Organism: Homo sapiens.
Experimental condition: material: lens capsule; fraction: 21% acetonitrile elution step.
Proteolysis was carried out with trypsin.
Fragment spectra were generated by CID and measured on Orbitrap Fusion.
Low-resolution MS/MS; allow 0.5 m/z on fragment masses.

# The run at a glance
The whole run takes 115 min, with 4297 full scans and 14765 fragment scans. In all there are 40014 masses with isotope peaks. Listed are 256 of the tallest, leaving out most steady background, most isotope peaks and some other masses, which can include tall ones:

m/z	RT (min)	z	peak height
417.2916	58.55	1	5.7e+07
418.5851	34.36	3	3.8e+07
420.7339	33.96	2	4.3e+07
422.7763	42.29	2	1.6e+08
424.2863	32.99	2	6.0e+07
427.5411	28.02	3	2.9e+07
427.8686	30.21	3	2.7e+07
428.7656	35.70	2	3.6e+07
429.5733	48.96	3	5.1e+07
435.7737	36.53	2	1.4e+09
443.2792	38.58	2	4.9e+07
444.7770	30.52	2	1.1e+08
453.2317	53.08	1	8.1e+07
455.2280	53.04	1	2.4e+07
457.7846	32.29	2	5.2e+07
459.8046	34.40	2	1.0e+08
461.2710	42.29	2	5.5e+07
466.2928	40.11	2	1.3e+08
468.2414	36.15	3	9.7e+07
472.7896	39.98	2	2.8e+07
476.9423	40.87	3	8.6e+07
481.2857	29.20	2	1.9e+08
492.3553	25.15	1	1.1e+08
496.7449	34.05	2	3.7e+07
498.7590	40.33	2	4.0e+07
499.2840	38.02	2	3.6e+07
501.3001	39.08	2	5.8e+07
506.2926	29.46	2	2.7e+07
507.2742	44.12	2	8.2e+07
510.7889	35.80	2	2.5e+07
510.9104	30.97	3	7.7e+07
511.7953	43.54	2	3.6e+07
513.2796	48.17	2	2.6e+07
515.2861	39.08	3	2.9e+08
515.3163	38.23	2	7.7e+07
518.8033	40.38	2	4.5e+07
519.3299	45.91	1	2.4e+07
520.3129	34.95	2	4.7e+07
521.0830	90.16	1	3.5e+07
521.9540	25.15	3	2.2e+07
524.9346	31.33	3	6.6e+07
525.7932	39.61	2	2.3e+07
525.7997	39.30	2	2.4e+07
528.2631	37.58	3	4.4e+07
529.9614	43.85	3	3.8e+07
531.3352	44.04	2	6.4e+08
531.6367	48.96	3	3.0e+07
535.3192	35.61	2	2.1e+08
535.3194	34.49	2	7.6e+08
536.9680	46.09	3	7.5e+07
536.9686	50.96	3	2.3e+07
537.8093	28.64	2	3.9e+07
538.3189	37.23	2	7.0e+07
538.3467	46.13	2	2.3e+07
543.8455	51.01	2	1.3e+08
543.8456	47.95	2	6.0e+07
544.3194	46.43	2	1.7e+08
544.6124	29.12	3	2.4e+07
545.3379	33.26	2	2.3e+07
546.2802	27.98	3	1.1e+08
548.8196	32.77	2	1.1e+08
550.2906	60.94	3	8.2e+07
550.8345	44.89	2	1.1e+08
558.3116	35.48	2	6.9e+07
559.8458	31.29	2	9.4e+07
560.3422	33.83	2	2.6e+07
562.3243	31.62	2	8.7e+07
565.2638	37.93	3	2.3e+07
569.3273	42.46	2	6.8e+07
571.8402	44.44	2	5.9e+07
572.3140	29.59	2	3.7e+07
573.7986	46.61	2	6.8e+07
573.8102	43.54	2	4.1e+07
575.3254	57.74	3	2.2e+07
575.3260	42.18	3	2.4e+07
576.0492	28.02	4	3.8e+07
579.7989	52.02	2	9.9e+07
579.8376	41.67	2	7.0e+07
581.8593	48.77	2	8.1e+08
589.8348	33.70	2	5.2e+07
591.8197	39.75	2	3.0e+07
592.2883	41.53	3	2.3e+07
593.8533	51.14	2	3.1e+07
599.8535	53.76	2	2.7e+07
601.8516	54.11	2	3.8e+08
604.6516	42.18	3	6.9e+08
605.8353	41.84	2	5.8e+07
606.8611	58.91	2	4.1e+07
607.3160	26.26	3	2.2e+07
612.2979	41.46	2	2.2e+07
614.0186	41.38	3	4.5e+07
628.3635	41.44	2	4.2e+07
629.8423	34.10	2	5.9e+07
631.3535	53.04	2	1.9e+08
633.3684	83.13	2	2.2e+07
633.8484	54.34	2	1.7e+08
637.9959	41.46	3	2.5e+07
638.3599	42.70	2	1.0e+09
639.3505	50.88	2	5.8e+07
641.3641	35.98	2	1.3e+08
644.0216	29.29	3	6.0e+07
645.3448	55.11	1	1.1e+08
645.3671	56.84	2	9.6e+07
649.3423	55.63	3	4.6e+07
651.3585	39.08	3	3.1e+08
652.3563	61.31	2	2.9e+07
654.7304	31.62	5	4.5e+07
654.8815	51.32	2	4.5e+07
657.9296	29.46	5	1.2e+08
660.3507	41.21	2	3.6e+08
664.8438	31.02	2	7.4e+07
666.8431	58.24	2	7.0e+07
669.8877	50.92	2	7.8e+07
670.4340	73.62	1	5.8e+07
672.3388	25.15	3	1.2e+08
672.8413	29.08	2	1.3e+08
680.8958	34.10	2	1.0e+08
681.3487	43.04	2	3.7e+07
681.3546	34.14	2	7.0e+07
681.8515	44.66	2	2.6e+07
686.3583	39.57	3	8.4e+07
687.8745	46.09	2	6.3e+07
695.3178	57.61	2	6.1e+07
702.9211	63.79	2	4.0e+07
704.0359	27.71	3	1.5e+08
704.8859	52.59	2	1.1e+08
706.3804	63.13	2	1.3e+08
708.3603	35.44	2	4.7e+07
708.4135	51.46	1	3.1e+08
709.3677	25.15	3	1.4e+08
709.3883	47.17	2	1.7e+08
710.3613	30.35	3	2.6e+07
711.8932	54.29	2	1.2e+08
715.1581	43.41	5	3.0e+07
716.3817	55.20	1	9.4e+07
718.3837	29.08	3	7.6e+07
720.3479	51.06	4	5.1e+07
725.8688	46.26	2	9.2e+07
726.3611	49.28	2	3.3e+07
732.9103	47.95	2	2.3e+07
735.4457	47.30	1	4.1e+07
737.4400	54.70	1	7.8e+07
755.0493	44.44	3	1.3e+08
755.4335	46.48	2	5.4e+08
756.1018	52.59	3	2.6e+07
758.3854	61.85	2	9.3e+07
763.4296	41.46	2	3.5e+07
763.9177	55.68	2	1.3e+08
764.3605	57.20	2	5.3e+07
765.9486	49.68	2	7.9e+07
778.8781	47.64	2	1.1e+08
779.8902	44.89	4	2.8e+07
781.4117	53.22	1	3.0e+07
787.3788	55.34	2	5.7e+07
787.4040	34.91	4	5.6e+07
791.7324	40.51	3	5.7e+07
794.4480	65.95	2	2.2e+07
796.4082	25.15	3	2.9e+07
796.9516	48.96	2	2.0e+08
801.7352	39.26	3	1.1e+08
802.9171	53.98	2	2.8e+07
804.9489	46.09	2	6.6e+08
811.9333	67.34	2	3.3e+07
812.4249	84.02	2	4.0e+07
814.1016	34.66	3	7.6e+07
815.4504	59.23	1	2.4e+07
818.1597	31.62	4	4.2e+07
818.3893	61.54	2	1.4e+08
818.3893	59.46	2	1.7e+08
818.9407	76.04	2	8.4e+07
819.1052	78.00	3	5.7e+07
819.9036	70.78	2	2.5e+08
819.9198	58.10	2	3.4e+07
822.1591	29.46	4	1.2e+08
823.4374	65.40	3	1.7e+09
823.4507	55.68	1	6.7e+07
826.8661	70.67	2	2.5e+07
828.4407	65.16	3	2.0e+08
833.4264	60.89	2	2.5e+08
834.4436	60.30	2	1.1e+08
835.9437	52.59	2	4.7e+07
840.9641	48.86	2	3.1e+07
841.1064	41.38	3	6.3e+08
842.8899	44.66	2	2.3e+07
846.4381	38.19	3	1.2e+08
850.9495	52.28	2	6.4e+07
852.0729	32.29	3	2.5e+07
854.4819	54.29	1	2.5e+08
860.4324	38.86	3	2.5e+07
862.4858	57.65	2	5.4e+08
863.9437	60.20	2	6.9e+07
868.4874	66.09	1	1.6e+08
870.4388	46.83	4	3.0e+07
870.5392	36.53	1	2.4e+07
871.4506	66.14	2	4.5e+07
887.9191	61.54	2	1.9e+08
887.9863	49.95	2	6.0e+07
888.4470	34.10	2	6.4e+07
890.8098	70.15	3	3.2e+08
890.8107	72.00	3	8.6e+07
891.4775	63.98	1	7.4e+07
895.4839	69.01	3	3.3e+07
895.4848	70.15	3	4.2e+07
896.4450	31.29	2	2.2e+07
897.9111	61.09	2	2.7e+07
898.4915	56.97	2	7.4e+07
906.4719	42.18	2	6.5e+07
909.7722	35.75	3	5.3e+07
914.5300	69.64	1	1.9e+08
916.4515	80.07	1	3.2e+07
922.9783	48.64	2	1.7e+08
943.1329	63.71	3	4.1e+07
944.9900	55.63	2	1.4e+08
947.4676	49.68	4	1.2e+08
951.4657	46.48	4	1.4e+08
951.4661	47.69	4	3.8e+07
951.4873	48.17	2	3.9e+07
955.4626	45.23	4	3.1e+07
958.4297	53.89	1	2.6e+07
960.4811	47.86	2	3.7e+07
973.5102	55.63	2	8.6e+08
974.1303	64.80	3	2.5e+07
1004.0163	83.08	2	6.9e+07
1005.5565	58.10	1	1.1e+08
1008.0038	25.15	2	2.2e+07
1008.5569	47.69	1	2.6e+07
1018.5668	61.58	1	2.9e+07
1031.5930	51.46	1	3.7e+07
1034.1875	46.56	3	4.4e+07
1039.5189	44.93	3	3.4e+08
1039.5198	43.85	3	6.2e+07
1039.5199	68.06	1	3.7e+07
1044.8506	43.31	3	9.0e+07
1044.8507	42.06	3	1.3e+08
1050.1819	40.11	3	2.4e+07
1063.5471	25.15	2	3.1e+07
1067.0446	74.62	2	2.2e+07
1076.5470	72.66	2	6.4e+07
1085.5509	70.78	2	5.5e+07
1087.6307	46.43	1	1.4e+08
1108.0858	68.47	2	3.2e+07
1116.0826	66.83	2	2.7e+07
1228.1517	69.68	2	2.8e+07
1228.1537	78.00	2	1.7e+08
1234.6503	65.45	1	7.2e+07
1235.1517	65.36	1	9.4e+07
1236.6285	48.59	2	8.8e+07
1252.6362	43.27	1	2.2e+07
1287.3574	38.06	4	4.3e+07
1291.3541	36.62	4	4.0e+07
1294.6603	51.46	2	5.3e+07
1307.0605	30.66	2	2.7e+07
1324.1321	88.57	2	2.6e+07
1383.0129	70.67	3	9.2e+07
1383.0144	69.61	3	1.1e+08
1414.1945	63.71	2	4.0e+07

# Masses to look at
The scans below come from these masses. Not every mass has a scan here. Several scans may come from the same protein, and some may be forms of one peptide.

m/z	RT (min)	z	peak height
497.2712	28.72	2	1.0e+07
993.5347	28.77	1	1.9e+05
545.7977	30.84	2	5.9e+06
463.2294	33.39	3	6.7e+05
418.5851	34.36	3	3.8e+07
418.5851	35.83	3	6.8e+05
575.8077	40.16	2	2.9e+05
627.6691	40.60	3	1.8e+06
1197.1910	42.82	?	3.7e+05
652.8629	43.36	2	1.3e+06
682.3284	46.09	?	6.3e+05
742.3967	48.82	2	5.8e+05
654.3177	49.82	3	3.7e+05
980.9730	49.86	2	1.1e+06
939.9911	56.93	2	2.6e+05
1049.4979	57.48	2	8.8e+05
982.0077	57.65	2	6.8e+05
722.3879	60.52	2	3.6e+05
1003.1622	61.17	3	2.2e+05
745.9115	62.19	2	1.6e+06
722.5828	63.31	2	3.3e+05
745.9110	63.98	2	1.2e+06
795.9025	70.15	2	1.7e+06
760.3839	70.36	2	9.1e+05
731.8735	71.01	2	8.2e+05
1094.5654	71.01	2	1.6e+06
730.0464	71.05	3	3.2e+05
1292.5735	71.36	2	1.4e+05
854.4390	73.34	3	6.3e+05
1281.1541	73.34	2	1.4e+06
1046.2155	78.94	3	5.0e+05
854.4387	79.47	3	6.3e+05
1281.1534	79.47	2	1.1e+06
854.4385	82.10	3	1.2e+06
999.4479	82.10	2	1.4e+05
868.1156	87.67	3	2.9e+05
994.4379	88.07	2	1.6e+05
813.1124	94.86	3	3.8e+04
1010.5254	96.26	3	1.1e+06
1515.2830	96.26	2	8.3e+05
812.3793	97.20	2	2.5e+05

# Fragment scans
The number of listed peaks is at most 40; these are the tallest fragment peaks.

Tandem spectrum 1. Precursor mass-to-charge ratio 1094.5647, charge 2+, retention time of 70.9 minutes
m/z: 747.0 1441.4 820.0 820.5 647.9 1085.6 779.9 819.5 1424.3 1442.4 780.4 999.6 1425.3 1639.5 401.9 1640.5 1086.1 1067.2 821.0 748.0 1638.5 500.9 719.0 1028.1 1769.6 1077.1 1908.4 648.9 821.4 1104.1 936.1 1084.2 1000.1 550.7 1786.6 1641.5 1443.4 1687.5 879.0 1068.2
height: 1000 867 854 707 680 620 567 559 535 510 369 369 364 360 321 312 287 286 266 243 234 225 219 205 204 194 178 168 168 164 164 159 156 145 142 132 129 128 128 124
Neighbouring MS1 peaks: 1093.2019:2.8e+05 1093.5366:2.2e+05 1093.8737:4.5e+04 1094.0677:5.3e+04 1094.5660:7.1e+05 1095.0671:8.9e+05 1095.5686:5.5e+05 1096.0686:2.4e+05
Likeliest peptide: [TMT6plex]-GDVFVPMESRPDVVLQGN 0.99
Peak assignments: [(401.9, "b2"), (500.9, "b3"), (647.9, "b4"), (648.9, "b4 iso1"), (719.0, "a5"), (747.0, "b5"), (748.0, "b5 iso1"), (779.9, "b12 2+"), (936.1, "b15 2+"), (999.6, "b16 2+"), (1028.1, "b17 2+"), (1067.2, "y10-NH3"), (1068.2, "y10-NH3 iso1"), (1084.2, "y10"), (1085.6, "parent-H2O 2+"), (1104.1, "b8"), (1441.4, "y13"), (1442.4, "y13 iso1"), (1687.5, "y15"), (1769.6, "y16-NH3"), (1786.6, "y16")]

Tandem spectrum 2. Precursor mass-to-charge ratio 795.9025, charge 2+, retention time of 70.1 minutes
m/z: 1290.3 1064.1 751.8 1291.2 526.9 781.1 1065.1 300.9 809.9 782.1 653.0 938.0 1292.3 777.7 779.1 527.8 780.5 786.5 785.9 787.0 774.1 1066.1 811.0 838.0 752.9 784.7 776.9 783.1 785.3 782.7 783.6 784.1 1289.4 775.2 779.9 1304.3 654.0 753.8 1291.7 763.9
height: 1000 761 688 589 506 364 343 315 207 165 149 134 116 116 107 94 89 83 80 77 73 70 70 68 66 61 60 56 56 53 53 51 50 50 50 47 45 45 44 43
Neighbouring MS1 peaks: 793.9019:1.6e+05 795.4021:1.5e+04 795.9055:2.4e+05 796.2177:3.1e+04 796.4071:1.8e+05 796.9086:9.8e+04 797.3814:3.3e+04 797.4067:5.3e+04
Likeliest peptide: [TMT6plex]-FYLQGPEPEPGQ 0.30; other 0.70
Peak assignments: [(300.9, "y3"), (526.9, "y5"), (527.8, "y5 iso1"), (653.0, "b3"), (654.0, "b3 iso1"), (781.1, "b4"), (782.1, "b4 iso1"), (786.5, "parent-H2O 2+"), (809.9, "y8"), (811.0, "y8 iso1"), (838.0, "b5"), (938.0, "y9"), (1064.1, "b7"), (1065.1, "b7 iso1"), (1290.3, "b9"), (1291.2, "b9 iso1")]

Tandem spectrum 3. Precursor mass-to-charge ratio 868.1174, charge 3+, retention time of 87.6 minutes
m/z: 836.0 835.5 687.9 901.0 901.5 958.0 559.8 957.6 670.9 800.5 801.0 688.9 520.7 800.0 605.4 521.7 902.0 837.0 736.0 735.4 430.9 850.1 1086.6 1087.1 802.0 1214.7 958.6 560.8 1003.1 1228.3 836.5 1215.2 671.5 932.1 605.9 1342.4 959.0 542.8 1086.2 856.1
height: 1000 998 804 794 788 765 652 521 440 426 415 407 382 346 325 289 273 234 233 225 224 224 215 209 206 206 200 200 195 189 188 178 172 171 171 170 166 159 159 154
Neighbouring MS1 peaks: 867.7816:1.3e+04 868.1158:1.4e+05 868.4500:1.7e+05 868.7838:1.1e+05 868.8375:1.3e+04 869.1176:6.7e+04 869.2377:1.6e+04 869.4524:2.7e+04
Likeliest peptide: [TMT6plex]-AQQLLAN[Deamidated]STALEEAMLQEQQR 0.60; [TMT6plex]-AQQ[Deamidated]LLANSTALEEAMLQEQQR 0.10; [TMT6plex]-AQ[Deamidated]QLLANSTALEEAMLQEQQR 0.10; other 0.20
The peaks do not settle the modification site.
Peak assignments, assuming the first: [(430.9, "y3"), (542.8, "y4-NH3"), (559.8, "y4"), (560.8, "y4 iso1"), (605.4, "b10-H2O 2+"), (670.9, "b11 2+"), (687.9, "y5"), (688.9, "y5 iso1"), (736.0, "b12 2+"), (800.5, "b13 2+"), (801.0, "y6"), (802.0, "y6 iso1"), (836.0, "b14 2+"), (901.0, "b15 2+"), (932.1, "y7"), (958.0, "b16 2+"), (1003.1, "y8"), (1086.6, "b18 2+"), (1087.1, "y19 2+"), (1214.7, "b20 2+"), (1228.3, "b10")]

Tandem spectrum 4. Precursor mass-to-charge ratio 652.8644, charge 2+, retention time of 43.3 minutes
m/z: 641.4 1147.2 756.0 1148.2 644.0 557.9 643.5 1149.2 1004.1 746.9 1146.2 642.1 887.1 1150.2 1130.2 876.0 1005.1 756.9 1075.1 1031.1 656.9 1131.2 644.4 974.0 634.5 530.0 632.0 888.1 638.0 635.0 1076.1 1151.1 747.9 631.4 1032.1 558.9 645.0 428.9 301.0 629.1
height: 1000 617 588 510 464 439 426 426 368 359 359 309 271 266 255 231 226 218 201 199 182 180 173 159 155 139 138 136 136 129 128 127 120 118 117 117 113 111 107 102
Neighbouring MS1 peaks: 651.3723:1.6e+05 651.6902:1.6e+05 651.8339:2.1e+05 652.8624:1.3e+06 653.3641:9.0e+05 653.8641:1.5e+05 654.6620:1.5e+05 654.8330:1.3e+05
Likeliest peptide: [TMT6plex]-AQEVVMSGVR 0.99
Peak assignments: [(428.9, "b2"), (530.0, "a3"), (557.9, "b3"), (558.9, "b3 iso1"), (643.5, "parent-H2O 2+"), (656.9, "b4"), (746.9, "y7"), (747.9, "y7 iso1"), (756.0, "b5"), (756.9, "b5 iso1"), (876.0, "y8"), (887.1, "b6"), (888.1, "b6 iso1"), (974.0, "b7"), (1004.1, "y9"), (1005.1, "y9 iso1"), (1031.1, "b8"), (1032.1, "b8 iso1"), (1130.2, "b9"), (1131.2, "b9 iso1")]

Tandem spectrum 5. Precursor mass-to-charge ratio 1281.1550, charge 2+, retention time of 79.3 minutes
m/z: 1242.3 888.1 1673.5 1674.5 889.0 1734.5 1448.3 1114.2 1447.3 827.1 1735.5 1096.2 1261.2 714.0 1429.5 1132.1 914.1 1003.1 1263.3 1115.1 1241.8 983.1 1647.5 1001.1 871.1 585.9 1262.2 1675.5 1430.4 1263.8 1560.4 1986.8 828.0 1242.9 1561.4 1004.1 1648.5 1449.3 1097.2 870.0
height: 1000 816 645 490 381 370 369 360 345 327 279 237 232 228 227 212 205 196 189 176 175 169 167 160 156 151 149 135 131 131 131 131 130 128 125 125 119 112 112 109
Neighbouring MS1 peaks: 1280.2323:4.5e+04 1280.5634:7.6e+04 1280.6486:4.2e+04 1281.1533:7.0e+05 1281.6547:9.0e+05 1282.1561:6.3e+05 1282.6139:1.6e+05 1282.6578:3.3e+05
Likeliest peptide: [TMT6plex]-VQEQLSSLWEEN[Deamidated]QALATQTR 0.90
Peak assignments: [(585.9, "b3"), (714.0, "b4"), (827.1, "b5"), (828.0, "b5 iso1"), (870.0, "y8-H2O"), (871.1, "y8-NH3"), (888.1, "y8"), (889.0, "y8 iso1"), (914.1, "b6"), (983.1, "b7-H2O"), (1001.1, "b7"), (1003.1, "y9"), (1004.1, "y9 iso1"), (1096.2, "b8-H2O"), (1114.2, "b8"), (1115.1, "b8 iso1"), (1132.1, "y10"), (1261.2, "y11"), (1262.2, "y11 iso1"), (1429.5, "b10"), (1430.4, "b10 iso1"), (1447.3, "y12"), (1448.3, "y12 iso1"), (1560.4, "y13"), (1561.4, "y13 iso1"), (1647.5, "y14"), (1648.5, "y14 iso1"), (1673.5, "b12"), (1674.5, "b12 iso1"), (1734.5, "y15"), (1735.5, "y15 iso1")]

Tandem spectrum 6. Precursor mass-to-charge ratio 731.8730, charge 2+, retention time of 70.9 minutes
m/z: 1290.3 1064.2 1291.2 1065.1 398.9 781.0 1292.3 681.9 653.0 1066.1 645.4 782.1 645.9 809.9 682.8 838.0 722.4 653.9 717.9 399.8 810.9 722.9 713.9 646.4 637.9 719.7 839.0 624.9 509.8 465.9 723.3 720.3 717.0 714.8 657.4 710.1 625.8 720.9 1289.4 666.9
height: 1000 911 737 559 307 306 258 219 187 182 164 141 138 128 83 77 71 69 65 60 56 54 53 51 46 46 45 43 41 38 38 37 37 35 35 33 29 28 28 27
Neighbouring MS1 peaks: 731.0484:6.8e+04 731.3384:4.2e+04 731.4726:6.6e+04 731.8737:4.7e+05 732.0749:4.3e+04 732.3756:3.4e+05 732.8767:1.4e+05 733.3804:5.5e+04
Likeliest peptide: [TMT6plex]-FYLQGPEPEPG 0.95
Peak assignments: [(398.9, "y4"), (399.8, "y4 iso1"), (509.8, "y5-H2O"), (653.0, "b3"), (653.9, "b3 iso1"), (681.9, "y7"), (682.8, "y7 iso1"), (722.4, "parent-H2O 2+"), (781.0, "b4"), (782.1, "b4 iso1"), (809.9, "y8"), (810.9, "y8 iso1"), (838.0, "b5"), (839.0, "b5 iso1"), (1064.2, "b7"), (1065.1, "b7 iso1"), (1290.3, "b9"), (1291.2, "b9 iso1")]

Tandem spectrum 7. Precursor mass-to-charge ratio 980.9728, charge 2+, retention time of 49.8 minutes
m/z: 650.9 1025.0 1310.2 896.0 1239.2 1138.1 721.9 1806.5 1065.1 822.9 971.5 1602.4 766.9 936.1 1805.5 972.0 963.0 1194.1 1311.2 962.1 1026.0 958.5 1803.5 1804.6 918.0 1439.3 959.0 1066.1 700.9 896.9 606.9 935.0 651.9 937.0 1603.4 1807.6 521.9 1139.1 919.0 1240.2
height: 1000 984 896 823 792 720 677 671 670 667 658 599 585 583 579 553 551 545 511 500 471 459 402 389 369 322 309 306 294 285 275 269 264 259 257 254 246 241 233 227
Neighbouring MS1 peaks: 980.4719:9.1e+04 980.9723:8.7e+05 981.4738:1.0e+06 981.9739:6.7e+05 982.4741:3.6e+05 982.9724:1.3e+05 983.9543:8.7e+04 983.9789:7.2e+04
Likeliest peptide: [TMT6plex]-EYEATLEEC[Carbamidomethyl]C[Carbamidomethyl]AK[TMT6plex] 0.99
Peak assignments: [(521.9, "b2"), (606.9, "y3"), (650.9, "b3"), (651.9, "b3 iso1"), (721.9, "b4"), (766.9, "y4"), (822.9, "b5"), (896.0, "y5"), (896.9, "y5 iso1"), (918.0, "b6-H2O"), (919.0, "b6-H2O iso1"), (936.1, "b6"), (937.0, "b6 iso1"), (971.5, "parent-H2O 2+"), (1025.0, "y6"), (1026.0, "y6 iso1"), (1065.1, "b7"), (1066.1, "b7 iso1"), (1138.1, "y7"), (1139.1, "y7 iso1"), (1194.1, "b8"), (1239.2, "y8"), (1240.2, "y8 iso1"), (1310.2, "y9"), (1311.2, "y9 iso1"), (1439.3, "y10"), (1602.4, "y11"), (1603.4, "y11 iso1")]

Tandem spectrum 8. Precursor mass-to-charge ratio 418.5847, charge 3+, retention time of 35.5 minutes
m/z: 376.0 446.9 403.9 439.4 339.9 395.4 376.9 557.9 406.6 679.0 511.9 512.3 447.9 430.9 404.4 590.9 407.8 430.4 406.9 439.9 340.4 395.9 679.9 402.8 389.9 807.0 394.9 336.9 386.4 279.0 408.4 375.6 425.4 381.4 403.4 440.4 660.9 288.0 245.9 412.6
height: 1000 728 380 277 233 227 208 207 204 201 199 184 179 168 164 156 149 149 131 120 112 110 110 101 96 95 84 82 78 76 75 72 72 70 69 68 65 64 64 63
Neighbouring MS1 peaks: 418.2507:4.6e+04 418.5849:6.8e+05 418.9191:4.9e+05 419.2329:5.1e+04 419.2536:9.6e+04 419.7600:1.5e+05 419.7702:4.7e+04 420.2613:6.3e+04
Likeliest peptide: unknown

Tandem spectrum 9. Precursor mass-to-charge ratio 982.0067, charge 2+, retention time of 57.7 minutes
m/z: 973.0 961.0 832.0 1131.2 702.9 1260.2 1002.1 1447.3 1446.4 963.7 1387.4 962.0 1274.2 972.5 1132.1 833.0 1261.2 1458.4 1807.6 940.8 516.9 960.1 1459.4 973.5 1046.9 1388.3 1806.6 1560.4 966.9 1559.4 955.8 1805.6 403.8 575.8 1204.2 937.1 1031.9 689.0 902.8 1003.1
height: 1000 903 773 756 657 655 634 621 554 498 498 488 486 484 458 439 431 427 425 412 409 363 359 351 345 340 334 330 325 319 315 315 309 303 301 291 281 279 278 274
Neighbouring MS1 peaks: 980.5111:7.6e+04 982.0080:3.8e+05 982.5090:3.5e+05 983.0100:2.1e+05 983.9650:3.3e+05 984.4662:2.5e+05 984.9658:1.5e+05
Likeliest peptide: [TMT6plex]-SSLWEENQALATQTR 0.99
Peak assignments: [(403.8, "y3"), (516.9, "b3"), (575.8, "y5"), (689.0, "y6"), (702.9, "b4"), (832.0, "b5"), (833.0, "b5 iso1"), (973.0, "parent-H2O 2+"), (1002.1, "y9"), (1003.1, "y9 iso1"), (1131.2, "y10"), (1132.1, "y10 iso1"), (1260.2, "y11"), (1261.2, "y11 iso1"), (1274.2, "b9"), (1387.4, "b10"), (1388.3, "b10 iso1"), (1446.4, "y12"), (1447.3, "y12 iso1"), (1458.4, "b11"), (1459.4, "b11 iso1"), (1559.4, "y13"), (1560.4, "y13 iso1")]

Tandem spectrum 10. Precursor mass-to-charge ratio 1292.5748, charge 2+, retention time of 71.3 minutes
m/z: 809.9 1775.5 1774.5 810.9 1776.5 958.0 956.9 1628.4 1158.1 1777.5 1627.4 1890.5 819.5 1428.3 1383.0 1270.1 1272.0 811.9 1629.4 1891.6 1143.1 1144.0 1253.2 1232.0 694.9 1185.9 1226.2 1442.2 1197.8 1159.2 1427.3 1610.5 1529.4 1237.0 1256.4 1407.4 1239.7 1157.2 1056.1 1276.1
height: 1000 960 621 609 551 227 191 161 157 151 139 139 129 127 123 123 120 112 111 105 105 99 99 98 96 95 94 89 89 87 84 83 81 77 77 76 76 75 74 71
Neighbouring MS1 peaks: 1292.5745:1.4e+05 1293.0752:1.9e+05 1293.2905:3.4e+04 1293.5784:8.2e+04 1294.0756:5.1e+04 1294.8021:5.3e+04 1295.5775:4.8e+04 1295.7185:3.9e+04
Likeliest peptide: [TMT6plex]-YAC[Carbamidomethyl]AN[Deamidated]FGEQGVTVGC[Carbamidomethyl]WDTYR 0.85; other 0.15
Peak assignments: [(694.9, "b4"), (809.9, "b5"), (810.9, "b5 iso1"), (1056.1, "y8"), (1143.1, "b8"), (1157.2, "y9"), (1253.2, "b9-H2O"), (1256.4, "y10"), (1427.3, "b11"), (1610.5, "b13-NH3 or y14-NH3"), (1627.4, "y14 or b13"), (1774.5, "y15")]

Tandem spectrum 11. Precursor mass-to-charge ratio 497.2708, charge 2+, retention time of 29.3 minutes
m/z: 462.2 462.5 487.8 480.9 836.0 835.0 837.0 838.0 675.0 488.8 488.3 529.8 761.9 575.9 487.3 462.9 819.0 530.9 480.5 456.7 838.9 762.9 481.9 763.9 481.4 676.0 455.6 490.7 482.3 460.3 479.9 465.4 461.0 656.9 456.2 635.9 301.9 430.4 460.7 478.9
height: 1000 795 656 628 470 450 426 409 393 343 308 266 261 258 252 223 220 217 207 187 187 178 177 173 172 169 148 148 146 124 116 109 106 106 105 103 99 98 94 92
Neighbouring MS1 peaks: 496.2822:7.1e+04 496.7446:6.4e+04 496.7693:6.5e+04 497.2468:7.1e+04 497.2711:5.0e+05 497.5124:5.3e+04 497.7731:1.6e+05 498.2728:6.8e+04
Likeliest peptide: [TMT6plex]-GAMSVSGR 0.98
Peak assignments: [(301.9, "y3-NH3"), (461.0, "a3"), (487.8, "parent-H2O 2+"), (575.9, "b4"), (635.9, "y6"), (656.9, "b5-H2O"), (675.0, "b5"), (676.0, "b5 iso1"), (761.9, "b6"), (819.0, "b7")]

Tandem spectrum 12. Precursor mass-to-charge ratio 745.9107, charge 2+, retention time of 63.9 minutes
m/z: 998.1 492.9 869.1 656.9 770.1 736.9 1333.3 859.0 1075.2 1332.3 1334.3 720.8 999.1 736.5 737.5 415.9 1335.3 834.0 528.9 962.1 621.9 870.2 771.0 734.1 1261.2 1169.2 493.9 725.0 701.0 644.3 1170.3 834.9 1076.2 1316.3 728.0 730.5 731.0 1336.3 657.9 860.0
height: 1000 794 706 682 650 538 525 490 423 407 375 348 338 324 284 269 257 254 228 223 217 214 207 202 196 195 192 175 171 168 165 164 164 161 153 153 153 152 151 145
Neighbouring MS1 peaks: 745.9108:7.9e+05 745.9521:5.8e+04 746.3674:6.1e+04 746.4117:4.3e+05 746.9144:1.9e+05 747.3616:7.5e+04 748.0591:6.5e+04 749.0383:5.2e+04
Likeliest peptide: [TMT6plex]-GQ[Deamidated]LQLVEGNFR 0.95
Peak assignments: [(415.9, "b2"), (492.9, "y4"), (493.9, "y4 iso1"), (528.9, "b3"), (621.9, "y5"), (656.9, "b4"), (657.9, "b4 iso1"), (736.9, "parent-H2O 2+"), (770.1, "b5"), (771.0, "b5 iso1"), (834.0, "y7"), (834.9, "y7 iso1"), (869.1, "b6"), (870.2, "b6 iso1"), (962.1, "y8"), (998.1, "b7"), (999.1, "b7 iso1"), (1075.2, "y9"), (1076.2, "y9 iso1"), (1169.2, "b9"), (1170.3, "b9 iso1"), (1316.3, "b10")]

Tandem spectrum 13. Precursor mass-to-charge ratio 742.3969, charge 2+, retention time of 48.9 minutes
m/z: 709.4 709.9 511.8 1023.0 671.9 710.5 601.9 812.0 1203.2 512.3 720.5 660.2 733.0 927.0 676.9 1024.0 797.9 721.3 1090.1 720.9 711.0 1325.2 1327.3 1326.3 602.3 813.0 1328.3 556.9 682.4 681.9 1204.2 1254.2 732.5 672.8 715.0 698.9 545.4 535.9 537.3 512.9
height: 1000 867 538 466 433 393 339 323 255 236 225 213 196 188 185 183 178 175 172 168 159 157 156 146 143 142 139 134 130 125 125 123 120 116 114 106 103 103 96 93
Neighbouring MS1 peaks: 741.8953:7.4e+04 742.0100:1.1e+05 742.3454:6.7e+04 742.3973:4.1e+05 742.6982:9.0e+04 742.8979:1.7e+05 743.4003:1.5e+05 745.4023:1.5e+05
Likeliest peptide: [TMT6plex]-PTEDLYC[Carbamidomethyl]K[TMT6plex] 0.45; other 0.55
Peak assignments: [(535.9, "y2"), (556.9, "b3"), (671.9, "b4"), (672.8, "b4 iso1"), (681.9, "y3-NH3"), (698.9, "y3"), (733.0, "parent-H2O 2+"), (812.0, "y4"), (813.0, "y4 iso1"), (927.0, "y5"), (1090.1, "b7-H2O")]

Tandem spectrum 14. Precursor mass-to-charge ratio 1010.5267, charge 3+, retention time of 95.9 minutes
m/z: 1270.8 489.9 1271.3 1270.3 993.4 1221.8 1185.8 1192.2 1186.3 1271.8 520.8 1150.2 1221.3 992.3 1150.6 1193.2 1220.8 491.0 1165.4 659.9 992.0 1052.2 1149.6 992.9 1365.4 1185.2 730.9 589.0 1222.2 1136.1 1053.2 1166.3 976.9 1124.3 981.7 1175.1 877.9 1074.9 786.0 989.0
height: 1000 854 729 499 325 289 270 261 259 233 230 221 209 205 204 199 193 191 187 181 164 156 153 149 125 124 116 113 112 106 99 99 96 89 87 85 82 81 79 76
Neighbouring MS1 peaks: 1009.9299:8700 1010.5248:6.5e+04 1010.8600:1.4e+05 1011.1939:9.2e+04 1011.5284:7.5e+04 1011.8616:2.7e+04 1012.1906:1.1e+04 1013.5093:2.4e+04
Likeliest peptide: [TMT6plex]-QLGEAGPAVLSIDEDIGEQFAAVSLDR 0.85; other 0.15
Peak assignments: [(489.9, "y4"), (491.0, "y4 iso1"), (589.0, "y5"), (659.9, "y6"), (730.9, "y7"), (1052.2, "b9"), (1053.2, "b9 iso1"), (1150.2, "b20 2+"), (1165.4, "b10"), (1166.3, "b10 iso1"), (1185.8, "b21 2+"), (1192.2, "y11"), (1193.2, "y11 iso1"), (1221.3, "b22 2+"), (1270.8, "b23 2+"), (1271.3, "y25-H2O 2+ or y25-NH3 2+"), (1365.4, "b12")]

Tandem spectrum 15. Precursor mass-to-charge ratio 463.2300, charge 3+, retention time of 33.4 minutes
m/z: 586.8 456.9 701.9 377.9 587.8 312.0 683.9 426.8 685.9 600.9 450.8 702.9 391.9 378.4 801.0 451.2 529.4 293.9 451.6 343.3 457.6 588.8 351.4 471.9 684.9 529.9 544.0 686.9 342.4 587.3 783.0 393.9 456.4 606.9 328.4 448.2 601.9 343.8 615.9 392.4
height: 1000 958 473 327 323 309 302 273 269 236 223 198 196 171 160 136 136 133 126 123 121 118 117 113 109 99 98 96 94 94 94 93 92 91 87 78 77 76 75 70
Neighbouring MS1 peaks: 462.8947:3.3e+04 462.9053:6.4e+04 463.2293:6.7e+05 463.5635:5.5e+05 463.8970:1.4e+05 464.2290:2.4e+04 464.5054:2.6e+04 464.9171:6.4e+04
Likeliest peptide: [TMT6plex]-QWGTVC[Carbamidomethyl]DHR 0.95
Peak assignments: [(293.9, "y4 2+ or y2-H2O"), (312.0, "y2"), (343.3, "y5 2+"), (351.4, "b4 2+"), (393.9, "y6 2+"), (426.8, "y3"), (456.9, "parent-H2O 3+"), (544.0, "b2"), (586.8, "y4"), (600.9, "b3"), (601.9, "b3 iso1"), (606.9, "b8 2+"), (685.9, "y5"), (686.9, "y5 iso1"), (701.9, "b4"), (702.9, "b4 iso1"), (801.0, "b5")]

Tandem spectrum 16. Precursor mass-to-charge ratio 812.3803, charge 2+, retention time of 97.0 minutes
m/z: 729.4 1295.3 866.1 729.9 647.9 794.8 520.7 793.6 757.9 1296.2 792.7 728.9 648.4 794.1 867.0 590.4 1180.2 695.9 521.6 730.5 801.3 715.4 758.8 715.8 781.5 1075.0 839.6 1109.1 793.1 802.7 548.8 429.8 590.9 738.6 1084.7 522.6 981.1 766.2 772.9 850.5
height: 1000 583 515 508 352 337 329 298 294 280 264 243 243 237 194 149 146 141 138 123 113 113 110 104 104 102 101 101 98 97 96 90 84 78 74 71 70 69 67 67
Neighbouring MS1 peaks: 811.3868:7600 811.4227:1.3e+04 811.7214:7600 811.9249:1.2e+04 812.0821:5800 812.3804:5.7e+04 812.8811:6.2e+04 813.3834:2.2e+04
Likeliest peptide: [TMT6plex]-DGFFGLDQADYF 0.99
Peak assignments: [(548.8, "b3"), (695.9, "b4"), (757.9, "y6"), (758.8, "y6 iso1"), (866.1, "b6"), (867.0, "b6 iso1"), (981.1, "b7"), (1075.0, "y9"), (1109.1, "b8"), (1180.2, "b9"), (1295.3, "b10"), (1296.2, "b10 iso1")]

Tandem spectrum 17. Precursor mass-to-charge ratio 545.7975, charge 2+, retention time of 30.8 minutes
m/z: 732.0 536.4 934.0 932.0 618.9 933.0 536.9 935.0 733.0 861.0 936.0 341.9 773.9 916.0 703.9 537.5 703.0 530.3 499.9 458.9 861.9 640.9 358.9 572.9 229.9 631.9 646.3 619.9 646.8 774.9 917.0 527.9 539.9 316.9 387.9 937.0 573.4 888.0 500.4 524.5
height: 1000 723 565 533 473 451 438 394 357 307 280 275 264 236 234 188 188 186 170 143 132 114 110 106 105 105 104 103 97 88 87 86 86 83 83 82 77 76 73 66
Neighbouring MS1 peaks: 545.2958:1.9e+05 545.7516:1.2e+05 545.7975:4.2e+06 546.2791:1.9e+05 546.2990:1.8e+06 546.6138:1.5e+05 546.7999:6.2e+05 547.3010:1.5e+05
Likeliest peptide: [TMT6plex]-SAAC[Carbamidomethyl]LPSR 0.98
Peak assignments: [(316.9, "b1"), (341.9, "y3-NH3"), (358.9, "y3"), (387.9, "b2"), (458.9, "b3"), (536.4, "parent-H2O 2+"), (618.9, "b4"), (619.9, "b4 iso1"), (631.9, "y5"), (703.0, "y6"), (732.0, "b5"), (733.0, "b5 iso1"), (773.9, "y7"), (774.9, "y7 iso1"), (888.0, "a7"), (916.0, "b7"), (917.0, "b7 iso1")]

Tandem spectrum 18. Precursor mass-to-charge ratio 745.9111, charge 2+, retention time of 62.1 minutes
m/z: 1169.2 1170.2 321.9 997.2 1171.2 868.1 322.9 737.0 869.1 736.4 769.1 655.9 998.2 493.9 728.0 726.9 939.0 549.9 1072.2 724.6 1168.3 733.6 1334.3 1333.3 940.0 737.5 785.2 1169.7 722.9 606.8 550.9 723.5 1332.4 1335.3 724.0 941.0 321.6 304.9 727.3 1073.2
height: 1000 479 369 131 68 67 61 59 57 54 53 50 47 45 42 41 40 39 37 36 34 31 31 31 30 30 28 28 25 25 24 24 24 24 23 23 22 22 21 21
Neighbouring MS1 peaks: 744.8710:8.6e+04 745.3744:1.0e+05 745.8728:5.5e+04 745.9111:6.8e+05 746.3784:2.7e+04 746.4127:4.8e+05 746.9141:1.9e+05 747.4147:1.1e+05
Likeliest peptide: [TMT6plex]-GQLQLVEGN[Deamidated]FR 0.85; other 0.15
Peak assignments: [(304.9, "y2-NH3"), (321.9, "y2"), (493.9, "y4"), (655.9, "b4"), (769.1, "b5"), (868.1, "b6"), (997.2, "b7"), (998.2, "b7 iso1"), (1169.2, "b9")]

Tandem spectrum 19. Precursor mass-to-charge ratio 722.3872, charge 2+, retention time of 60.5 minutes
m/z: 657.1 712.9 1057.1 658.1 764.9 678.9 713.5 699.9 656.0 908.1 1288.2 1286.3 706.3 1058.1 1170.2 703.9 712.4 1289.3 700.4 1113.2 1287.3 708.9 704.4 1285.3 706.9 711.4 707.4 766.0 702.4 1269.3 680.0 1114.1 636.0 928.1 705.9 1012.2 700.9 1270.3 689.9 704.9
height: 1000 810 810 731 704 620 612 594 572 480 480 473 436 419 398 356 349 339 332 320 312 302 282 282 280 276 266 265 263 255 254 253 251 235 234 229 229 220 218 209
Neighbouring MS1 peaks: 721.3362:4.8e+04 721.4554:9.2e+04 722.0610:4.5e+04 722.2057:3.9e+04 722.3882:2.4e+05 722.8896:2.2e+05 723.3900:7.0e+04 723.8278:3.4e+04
Likeliest peptide: [TMT6plex]-TTGFQ[Deamidated]YELVR 0.98
Peak assignments: [(636.0, "b4"), (678.9, "y5"), (680.0, "y5 iso1"), (712.9, "parent-H2O 2+"), (764.9, "b5"), (766.0, "b5 iso1"), (928.1, "b6"), (1012.2, "y8"), (1057.1, "b7"), (1058.1, "b7 iso1"), (1113.2, "y9"), (1114.1, "y9 iso1"), (1170.2, "b8"), (1269.3, "b9"), (1270.3, "b9 iso1")]

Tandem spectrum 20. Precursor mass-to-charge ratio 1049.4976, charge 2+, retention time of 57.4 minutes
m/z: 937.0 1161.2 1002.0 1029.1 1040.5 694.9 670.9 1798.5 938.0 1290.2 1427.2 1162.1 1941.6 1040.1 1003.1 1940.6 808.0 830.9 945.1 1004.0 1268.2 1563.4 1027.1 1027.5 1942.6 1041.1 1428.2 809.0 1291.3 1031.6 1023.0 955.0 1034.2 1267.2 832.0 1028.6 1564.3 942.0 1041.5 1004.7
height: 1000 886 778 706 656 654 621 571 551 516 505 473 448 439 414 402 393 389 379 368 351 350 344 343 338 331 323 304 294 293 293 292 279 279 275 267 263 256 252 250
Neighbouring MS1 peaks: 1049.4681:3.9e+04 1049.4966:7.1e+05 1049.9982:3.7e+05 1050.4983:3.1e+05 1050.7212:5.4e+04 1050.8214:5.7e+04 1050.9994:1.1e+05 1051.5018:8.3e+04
Likeliest peptide: [TMT6plex]-ASFC[Carbamidomethyl]LEDTNC[Carbamidomethyl]PTGLQR 0.90
Peak assignments: [(670.9, "y6"), (694.9, "b4"), (808.0, "b5"), (830.9, "y7"), (937.0, "b6"), (938.0, "b6 iso1"), (945.1, "y8"), (1034.2, "b7-H2O"), (1040.5, "parent-H2O 2+"), (1161.2, "y10"), (1162.1, "y10 iso1"), (1267.2, "b9"), (1290.2, "y11"), (1291.3, "y11 iso1"), (1427.2, "b10"), (1428.2, "b10 iso1"), (1563.4, "y13"), (1564.3, "y13 iso1")]

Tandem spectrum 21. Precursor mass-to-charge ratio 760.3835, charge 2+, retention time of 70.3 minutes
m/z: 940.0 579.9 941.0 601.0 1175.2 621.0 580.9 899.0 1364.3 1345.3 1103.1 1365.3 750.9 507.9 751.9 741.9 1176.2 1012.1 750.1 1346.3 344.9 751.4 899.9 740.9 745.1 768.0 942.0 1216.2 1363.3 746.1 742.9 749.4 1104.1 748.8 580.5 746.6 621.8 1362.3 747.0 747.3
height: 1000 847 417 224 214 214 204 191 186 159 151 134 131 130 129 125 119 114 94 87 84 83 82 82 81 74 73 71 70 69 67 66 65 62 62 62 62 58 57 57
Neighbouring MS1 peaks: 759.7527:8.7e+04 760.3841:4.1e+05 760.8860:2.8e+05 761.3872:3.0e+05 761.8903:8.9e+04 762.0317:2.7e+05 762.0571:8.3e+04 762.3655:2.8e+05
Likeliest peptide: [TMT6plex]-DYIFGN[Deamidated]YIER 0.98
Peak assignments: [(344.9, "b1"), (507.9, "b2"), (579.9, "y4"), (621.0, "b3"), (621.8, "b3 iso1"), (750.1, "b4-H2O"), (750.9, "parent-H2O 2+"), (768.0, "b4"), (899.0, "y7"), (899.9, "y7 iso1"), (940.0, "b6"), (941.0, "b6 iso1"), (1012.1, "y8"), (1103.1, "b7"), (1104.1, "b7 iso1"), (1175.2, "y9"), (1176.2, "y9 iso1"), (1216.2, "b8"), (1345.3, "b9"), (1346.3, "b9 iso1")]

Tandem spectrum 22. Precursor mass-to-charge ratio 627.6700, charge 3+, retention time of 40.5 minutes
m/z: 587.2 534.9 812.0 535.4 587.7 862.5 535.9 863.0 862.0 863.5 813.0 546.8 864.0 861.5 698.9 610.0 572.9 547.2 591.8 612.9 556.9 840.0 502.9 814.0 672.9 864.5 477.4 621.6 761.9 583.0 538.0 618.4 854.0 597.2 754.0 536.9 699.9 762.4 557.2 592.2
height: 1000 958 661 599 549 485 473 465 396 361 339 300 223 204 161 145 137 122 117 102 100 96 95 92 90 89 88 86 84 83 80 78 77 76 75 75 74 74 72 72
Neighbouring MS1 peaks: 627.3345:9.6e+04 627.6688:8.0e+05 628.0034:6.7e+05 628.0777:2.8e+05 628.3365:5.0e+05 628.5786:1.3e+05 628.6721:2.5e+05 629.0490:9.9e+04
Likeliest peptide: [TMT6plex]-GSPRPTEDLYC[Carbamidomethyl]K[TMT6plex] 0.90
Peak assignments: [(477.4, "b7 2+"), (534.9, "b8 2+"), (591.8, "b9 2+"), (610.0, "b4-NH3"), (621.6, "parent-H2O 3+"), (672.9, "b10 2+"), (698.9, "y3"), (699.9, "y3 iso1"), (754.0, "y10 2+"), (812.0, "y4"), (813.0, "y4 iso1")]

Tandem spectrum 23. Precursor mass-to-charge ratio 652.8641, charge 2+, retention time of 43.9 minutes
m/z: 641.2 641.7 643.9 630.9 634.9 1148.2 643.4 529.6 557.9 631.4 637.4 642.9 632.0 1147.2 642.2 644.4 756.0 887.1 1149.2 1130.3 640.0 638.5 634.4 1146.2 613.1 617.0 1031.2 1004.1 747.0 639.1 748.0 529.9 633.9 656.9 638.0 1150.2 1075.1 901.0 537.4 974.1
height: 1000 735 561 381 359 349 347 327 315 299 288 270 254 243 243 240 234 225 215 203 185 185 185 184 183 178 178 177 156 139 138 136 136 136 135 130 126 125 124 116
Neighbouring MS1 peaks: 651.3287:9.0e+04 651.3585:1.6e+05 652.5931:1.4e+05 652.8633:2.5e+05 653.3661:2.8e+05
Same precursor as scan 4. The peaks in common include scan 4's b3, b5, b6, b7, b8, b9, y7 and y9.
Likeliest peptide: [TMT6plex]-AQEVVMSGVR 0.95
Peak assignments: [(529.9, "a3"), (557.9, "b3"), (639.1, "b4-H2O"), (640.0, "b4-NH3"), (643.9, "parent-H2O 2+"), (747.0, "y7"), (756.0, "b5"), (887.1, "b6"), (974.1, "b7"), (1004.1, "y9"), (1031.2, "b8"), (1130.3, "b9")]

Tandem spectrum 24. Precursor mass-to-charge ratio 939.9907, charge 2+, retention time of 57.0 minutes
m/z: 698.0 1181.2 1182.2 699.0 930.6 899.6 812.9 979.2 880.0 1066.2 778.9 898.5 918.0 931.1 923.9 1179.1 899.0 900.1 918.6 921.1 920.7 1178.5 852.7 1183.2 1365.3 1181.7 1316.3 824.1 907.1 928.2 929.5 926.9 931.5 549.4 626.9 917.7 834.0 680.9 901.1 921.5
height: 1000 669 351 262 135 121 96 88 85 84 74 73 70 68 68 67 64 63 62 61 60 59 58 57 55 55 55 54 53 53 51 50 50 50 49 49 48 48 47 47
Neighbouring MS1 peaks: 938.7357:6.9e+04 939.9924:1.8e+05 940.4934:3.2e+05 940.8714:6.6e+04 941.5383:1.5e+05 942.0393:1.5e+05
Likeliest peptide: no peptide assigned

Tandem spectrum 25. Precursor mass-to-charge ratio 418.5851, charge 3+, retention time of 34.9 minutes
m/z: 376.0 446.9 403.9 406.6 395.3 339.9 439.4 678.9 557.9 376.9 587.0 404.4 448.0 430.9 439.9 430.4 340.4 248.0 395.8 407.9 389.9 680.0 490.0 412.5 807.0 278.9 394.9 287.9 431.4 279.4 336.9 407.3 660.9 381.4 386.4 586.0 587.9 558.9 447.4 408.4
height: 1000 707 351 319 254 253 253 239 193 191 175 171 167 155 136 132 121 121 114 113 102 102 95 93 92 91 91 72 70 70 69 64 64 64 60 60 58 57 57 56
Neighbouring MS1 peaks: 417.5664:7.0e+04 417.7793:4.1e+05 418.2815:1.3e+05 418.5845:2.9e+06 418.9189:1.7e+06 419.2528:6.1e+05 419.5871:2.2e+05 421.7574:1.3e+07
Likeliest peptide: no confident match

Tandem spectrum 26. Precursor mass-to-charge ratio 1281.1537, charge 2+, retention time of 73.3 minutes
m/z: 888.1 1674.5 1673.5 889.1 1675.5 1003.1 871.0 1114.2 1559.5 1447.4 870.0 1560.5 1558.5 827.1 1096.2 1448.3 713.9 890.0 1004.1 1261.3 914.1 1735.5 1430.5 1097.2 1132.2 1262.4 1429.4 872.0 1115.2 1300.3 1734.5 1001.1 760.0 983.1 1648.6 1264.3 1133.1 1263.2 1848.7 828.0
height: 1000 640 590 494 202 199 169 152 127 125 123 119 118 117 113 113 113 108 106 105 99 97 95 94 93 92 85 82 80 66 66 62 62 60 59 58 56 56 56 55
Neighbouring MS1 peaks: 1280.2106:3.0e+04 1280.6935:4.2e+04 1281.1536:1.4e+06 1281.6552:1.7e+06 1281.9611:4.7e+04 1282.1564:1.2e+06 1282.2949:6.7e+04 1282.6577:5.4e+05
Same precursor as scan 5, but 6 min earlier. Recurring here: that scan's b10, b12, y8, y9, y10, y11, y12 and y15.
Likeliest peptide: [TMT6plex]-VQEQLSSLWEEN[Deamidated]QALATQTR 0.85; [TMT6plex]-VQEQLSSLWEENQ[Deamidated]ALATQTR 0.05; [TMT6plex]-VQEQLSSLWEENQALATQ[Deamidated]TR 0.05
The peaks do not settle the modification site.
Peak assignments, assuming the first: [(713.9, "b4"), (760.0, "y7"), (827.1, "b5"), (828.0, "b5 iso1"), (870.0, "y8-H2O"), (871.0, "y8-NH3"), (872.0, "y8-NH3 iso1"), (888.1, "y8"), (889.1, "y8 iso1"), (914.1, "b6"), (983.1, "b7-H2O"), (1001.1, "b7"), (1003.1, "y9"), (1004.1, "y9 iso1"), (1096.2, "b8-H2O"), (1114.2, "b8"), (1132.2, "y10"), (1133.1, "y10 iso1"), (1261.3, "y11"), (1262.4, "y11 iso1"), (1300.3, "b9"), (1429.4, "b10"), (1447.4, "y12"), (1448.3, "y12 iso1"), (1558.5, "b11"), (1559.5, "b11 iso1"), (1673.5, "b12"), (1674.5, "b12 iso1"), (1734.5, "y15")]

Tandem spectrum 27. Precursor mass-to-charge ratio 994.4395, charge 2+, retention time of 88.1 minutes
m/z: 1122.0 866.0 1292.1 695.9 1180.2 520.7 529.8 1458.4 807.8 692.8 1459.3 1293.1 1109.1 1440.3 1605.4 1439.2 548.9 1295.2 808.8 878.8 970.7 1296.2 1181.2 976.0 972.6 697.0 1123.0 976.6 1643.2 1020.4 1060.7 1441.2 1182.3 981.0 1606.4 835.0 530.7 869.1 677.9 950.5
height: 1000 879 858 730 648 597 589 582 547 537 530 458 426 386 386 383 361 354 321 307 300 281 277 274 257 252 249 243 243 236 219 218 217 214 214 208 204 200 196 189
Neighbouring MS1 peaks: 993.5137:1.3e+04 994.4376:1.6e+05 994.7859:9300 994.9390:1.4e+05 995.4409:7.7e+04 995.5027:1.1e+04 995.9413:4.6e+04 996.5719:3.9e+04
Against scan 16, this peptide measures about 364.12 Da heavier. The peaks in common include that scan's b3, b4, b6, b7, b8, b9 and b10. Moved by the same mass: that scan's y6 to 1122.0 (y9 here), y9 to 1439.2 (y12 here).
Likeliest peptide: [TMT6plex]-DGFFGLDQADYFGC[Trioxidation]R 0.85; other 0.15
Peak assignments: [(529.8, "y4"), (530.7, "y4 iso1"), (548.9, "b3"), (677.9, "b4-H2O"), (692.8, "y5"), (695.9, "b4"), (697.0, "b4 iso1"), (807.8, "y6"), (808.8, "y6 iso1"), (866.0, "b6"), (981.0, "b7"), (1109.1, "b8"), (1122.0, "y9"), (1123.0, "y9 iso1"), (1180.2, "b9"), (1181.2, "b9 iso1"), (1292.1, "y11"), (1293.1, "y11 iso1"), (1295.2, "b10"), (1296.2, "b10 iso1"), (1439.2, "y12"), (1440.3, "b11-H2O"), (1458.4, "b11"), (1459.3, "b11 iso1"), (1605.4, "b12"), (1606.4, "b12 iso1"), (1643.2, "y14")]

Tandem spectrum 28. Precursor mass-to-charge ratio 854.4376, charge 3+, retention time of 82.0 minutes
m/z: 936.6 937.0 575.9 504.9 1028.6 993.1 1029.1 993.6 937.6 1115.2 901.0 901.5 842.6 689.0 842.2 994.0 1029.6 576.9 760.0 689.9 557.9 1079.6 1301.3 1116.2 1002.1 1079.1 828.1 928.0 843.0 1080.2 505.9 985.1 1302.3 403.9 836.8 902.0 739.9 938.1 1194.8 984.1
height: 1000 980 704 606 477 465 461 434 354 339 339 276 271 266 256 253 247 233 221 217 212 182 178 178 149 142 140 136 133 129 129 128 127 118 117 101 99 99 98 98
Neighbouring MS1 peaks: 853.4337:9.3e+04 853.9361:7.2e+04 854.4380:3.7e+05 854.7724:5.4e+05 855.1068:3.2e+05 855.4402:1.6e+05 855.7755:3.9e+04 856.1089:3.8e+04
Likeliest peptide: [TMT6plex]-VQEQ[Deamidated]LSSLWEENQALATQTR 0.35; [TMT6plex]-VQ[Deamidated]EQLSSLWEENQALATQTR 0.30; [TMT6plex]-VQEQLSSLWEENQ[Deamidated]ALATQTR 0.10; other 0.25
The peaks do not settle the modification site.
Peak assignments, assuming the first: [(403.9, "y3"), (504.9, "y4"), (505.9, "y4 iso1"), (575.9, "y5"), (576.9, "y5 iso1"), (689.0, "y6"), (760.0, "y7"), (828.1, "b5 or b12-H2O 2+"), (901.0, "b13 2+"), (936.6, "b14 2+"), (985.1, "b7-NH3 or y9-NH3"), (993.1, "b15 2+"), (1002.1, "y9 or b7"), (1028.6, "b16 2+"), (1079.6, "b17 2+"), (1115.2, "b8"), (1116.2, "b8 iso1"), (1301.3, "b9"), (1302.3, "b9 iso1")]

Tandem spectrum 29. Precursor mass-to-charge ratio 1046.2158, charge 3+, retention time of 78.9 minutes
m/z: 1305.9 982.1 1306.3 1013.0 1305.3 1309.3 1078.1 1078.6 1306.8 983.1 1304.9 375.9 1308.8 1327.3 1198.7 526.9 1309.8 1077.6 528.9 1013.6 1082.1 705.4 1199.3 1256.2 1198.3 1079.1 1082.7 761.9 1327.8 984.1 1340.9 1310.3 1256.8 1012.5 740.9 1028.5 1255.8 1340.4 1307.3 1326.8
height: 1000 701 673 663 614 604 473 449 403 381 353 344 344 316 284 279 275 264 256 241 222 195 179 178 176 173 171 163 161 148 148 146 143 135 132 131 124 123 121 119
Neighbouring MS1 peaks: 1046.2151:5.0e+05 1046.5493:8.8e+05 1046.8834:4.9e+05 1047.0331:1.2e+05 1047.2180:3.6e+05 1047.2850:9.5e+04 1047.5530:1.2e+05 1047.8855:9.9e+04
Likeliest peptide: [TMT6plex]-DAIPENLPPLTADFAEDK[TMT6plex]DVC[Trioxidation]K[TMT6plex] 0.40; other 0.60
Peak assignments: [(375.9, "y1"), (526.9, "y2"), (528.9, "b3"), (740.9, "y4"), (982.1, "b7"), (983.1, "b7 iso1"), (1078.1, "y15 2+"), (1198.7, "b18 2+"), (1255.8, "y18 2+ or b19 2+"), (1304.9, "y19 2+"), (1305.9, "b20 2+")]

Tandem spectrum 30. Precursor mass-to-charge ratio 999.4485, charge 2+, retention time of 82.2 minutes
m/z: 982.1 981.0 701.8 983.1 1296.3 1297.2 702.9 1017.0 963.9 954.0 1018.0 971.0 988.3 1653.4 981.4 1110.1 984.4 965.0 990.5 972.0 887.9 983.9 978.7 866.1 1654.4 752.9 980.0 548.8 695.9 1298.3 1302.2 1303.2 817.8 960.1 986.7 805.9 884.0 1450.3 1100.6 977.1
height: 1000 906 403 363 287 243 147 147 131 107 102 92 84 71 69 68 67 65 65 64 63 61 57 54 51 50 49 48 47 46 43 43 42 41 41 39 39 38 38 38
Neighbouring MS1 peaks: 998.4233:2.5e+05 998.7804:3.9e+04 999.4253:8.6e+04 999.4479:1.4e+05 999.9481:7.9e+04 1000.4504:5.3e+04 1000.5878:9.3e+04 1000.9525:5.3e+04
Compared with scan 27, this peptide measures about 10.02 Da heavier. Recurring here: scan 27's b3, b4, b6 and b7. Shifted by that mass: that scan's y11 to 1302.2, y14 to 1653.4.
Likeliest peptide: [TMT6plex]-DGFFGLDQ[Deamidated]ADYFGC[Carbamidomethyl]R 0.98
Peak assignments: [(548.8, "b3"), (695.9, "b4"), (701.8, "y5"), (702.9, "y5 iso1"), (752.9, "b5"), (866.1, "b6"), (887.9, "y7"), (981.0, "b7"), (1017.0, "y8"), (1018.0, "y8 iso1"), (1110.1, "b8"), (1296.3, "b10"), (1297.2, "b10 iso1"), (1302.2, "y11"), (1303.2, "y11 iso1"), (1653.4, "y14"), (1654.4, "y14 iso1")]

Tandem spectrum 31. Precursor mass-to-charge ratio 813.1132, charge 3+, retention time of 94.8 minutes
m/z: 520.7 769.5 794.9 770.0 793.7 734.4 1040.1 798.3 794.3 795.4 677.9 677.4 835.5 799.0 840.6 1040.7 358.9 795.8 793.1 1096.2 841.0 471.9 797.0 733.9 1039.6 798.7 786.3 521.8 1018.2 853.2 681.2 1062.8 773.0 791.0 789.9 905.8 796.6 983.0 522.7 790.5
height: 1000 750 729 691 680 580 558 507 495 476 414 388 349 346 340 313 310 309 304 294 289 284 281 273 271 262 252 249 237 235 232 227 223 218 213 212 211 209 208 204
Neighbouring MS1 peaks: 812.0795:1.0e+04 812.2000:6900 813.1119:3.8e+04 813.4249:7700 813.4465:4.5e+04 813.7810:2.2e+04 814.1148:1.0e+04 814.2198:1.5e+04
Likeliest peptide: no peptide assigned

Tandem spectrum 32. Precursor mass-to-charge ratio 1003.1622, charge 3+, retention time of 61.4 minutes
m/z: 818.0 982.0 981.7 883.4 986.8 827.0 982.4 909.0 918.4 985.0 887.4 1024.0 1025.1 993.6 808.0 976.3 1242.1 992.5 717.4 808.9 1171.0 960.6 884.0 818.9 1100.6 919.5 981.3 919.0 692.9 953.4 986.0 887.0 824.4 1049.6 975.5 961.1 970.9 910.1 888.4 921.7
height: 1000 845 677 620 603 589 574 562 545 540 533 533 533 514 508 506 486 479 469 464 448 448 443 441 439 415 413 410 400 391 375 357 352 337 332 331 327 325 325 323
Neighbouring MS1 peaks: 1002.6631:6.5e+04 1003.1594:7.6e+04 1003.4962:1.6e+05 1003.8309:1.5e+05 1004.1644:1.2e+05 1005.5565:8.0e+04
Likeliest peptide: [TMT6plex]-DQLEAHIQAAQAM[Oxidation]LAM[Oxidation]DTDETSK[TMT6plex] 0.90
Peak assignments: [(692.9, "y4"), (808.0, "y5 or y20 3+"), (883.4, "b14 2+"), (909.0, "y6"), (910.1, "y6 iso1"), (919.0, "b15 2+"), (1049.6, "b17 2+"), (1171.0, "y8"), (1242.1, "y9")]

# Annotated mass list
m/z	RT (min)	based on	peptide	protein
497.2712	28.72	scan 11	[TMT6plex]-GAMSVSGR	LAMA5
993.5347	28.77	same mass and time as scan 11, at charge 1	[TMT6plex]-GAMSVSGR	LAMA5
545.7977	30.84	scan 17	[TMT6plex]-SAAC[Carbamidomethyl]LPSR	LAMA5
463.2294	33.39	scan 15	[TMT6plex]-QWGTVC[Carbamidomethyl]DHR	LOXL4
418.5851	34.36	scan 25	unknown	-
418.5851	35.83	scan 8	unknown	-
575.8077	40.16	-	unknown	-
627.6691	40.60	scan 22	[TMT6plex]-GSPRPTEDLYC[Carbamidomethyl]K[TMT6plex]	LAMA5
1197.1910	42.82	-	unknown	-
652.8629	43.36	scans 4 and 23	[TMT6plex]-AQEVVMSGVR	LOXL4
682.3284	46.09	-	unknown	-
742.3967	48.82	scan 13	[TMT6plex]-PTEDLYC[Carbamidomethyl]K[TMT6plex] (only a guess)	LAMA5, if the peptide is right
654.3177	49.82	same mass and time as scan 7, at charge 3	[TMT6plex]-EYEATLEEC[Carbamidomethyl]C[Carbamidomethyl]AK[TMT6plex]	ALB of Bos taurus, a contaminant
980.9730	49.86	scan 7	[TMT6plex]-EYEATLEEC[Carbamidomethyl]C[Carbamidomethyl]AK[TMT6plex]	ALB of Bos taurus, a contaminant
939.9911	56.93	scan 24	unknown	-
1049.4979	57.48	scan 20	[TMT6plex]-ASFC[Carbamidomethyl]LEDTNC[Carbamidomethyl]PTGLQR	LOXL4
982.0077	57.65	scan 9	[TMT6plex]-SSLWEENQALATQTR	LAMA5
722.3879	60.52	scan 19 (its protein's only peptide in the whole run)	[TMT6plex]-TTGFQ[Deamidated]YELVR	METRNL (rests on one peptide)
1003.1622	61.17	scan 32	[TMT6plex]-DQLEAHIQAAQAM[Oxidation]LAM[Oxidation]DTDETSK[TMT6plex]	LAMA5
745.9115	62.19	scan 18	[TMT6plex]-GQLQLVEGN[Deamidated]FR	LAMA5
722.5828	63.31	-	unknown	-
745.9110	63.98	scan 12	[TMT6plex]-GQ[Deamidated]LQLVEGNFR	LAMA5
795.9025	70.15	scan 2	[TMT6plex]-FYLQGPEPEPGQ (only a guess)	LAMA5, if the peptide is right
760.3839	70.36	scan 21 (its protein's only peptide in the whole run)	[TMT6plex]-DYIFGN[Deamidated]YIER	ITIH3 (rests on one peptide)
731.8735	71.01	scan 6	[TMT6plex]-FYLQGPEPEPG	LAMA5
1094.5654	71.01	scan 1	[TMT6plex]-GDVFVPMESRPDVVLQGN	LAMA5
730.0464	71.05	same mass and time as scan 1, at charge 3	[TMT6plex]-GDVFVPMESRPDVVLQGN	LAMA5
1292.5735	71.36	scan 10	[TMT6plex]-YAC[Carbamidomethyl]AN[Deamidated]FGEQGVTVGC[Carbamidomethyl]WDTYR	LOXL4
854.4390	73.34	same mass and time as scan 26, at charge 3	[TMT6plex]-VQEQLSSLWEEN[Deamidated]QALATQTR (site uncertain)	LAMA5
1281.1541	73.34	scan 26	[TMT6plex]-VQEQLSSLWEEN[Deamidated]QALATQTR (site uncertain)	LAMA5
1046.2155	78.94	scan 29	[TMT6plex]-DAIPENLPPLTADFAEDK[TMT6plex]DVC[Trioxidation]K[TMT6plex] (only a guess)	ALB of Bos taurus, a contaminant, if the peptide is right
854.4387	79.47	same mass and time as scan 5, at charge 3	[TMT6plex]-VQEQLSSLWEEN[Deamidated]QALATQTR	LAMA5
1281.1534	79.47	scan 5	[TMT6plex]-VQEQLSSLWEEN[Deamidated]QALATQTR	LAMA5
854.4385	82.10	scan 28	[TMT6plex]-VQEQ[Deamidated]LSSLWEENQALATQTR (only a guess)	LAMA5, if the peptide is right
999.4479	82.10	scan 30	[TMT6plex]-DGFFGLDQ[Deamidated]ADYFGC[Carbamidomethyl]R	LAMA5
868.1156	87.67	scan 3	[TMT6plex]-AQQLLAN[Deamidated]STALEEAMLQEQQR (uncertain)	LAMA5, if the peptide is right
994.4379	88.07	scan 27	[TMT6plex]-DGFFGLDQADYFGC[Trioxidation]R	LAMA5
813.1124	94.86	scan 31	unknown	-
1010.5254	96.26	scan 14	[TMT6plex]-QLGEAGPAVLSIDEDIGEQFAAVSLDR	LAMA5
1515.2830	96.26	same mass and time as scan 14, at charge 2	[TMT6plex]-QLGEAGPAVLSIDEDIGEQFAAVSLDR	LAMA5
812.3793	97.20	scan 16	[TMT6plex]-DGFFGLDQADYF	LAMA5

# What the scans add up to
- Scans 1, 5, 6, 9, 11, 12, 14, 16, 17, 18, 22, 26, 27, 30 and 32: 12 peptides of Laminin subunit alpha-5 (LAMA5, O15230). These scans cover residues 72-83, 813-827, 938-945, 1217-1224, 1723-1740, 1760-1770, 2352-2371, 2605-2627, 2764-2774 and 2809-2835 of its 3695 residues. Scans 2, 3, 13 and 28 may belong here too.
- Scans 4, 10, 15, 20 and 23: 4 peptides of Lysyl oxidase homolog 4 (LOXL4, Q96JB6). These scans cover residues 331-339, 487-496, 639-654 and 656-675 of its 756 residues.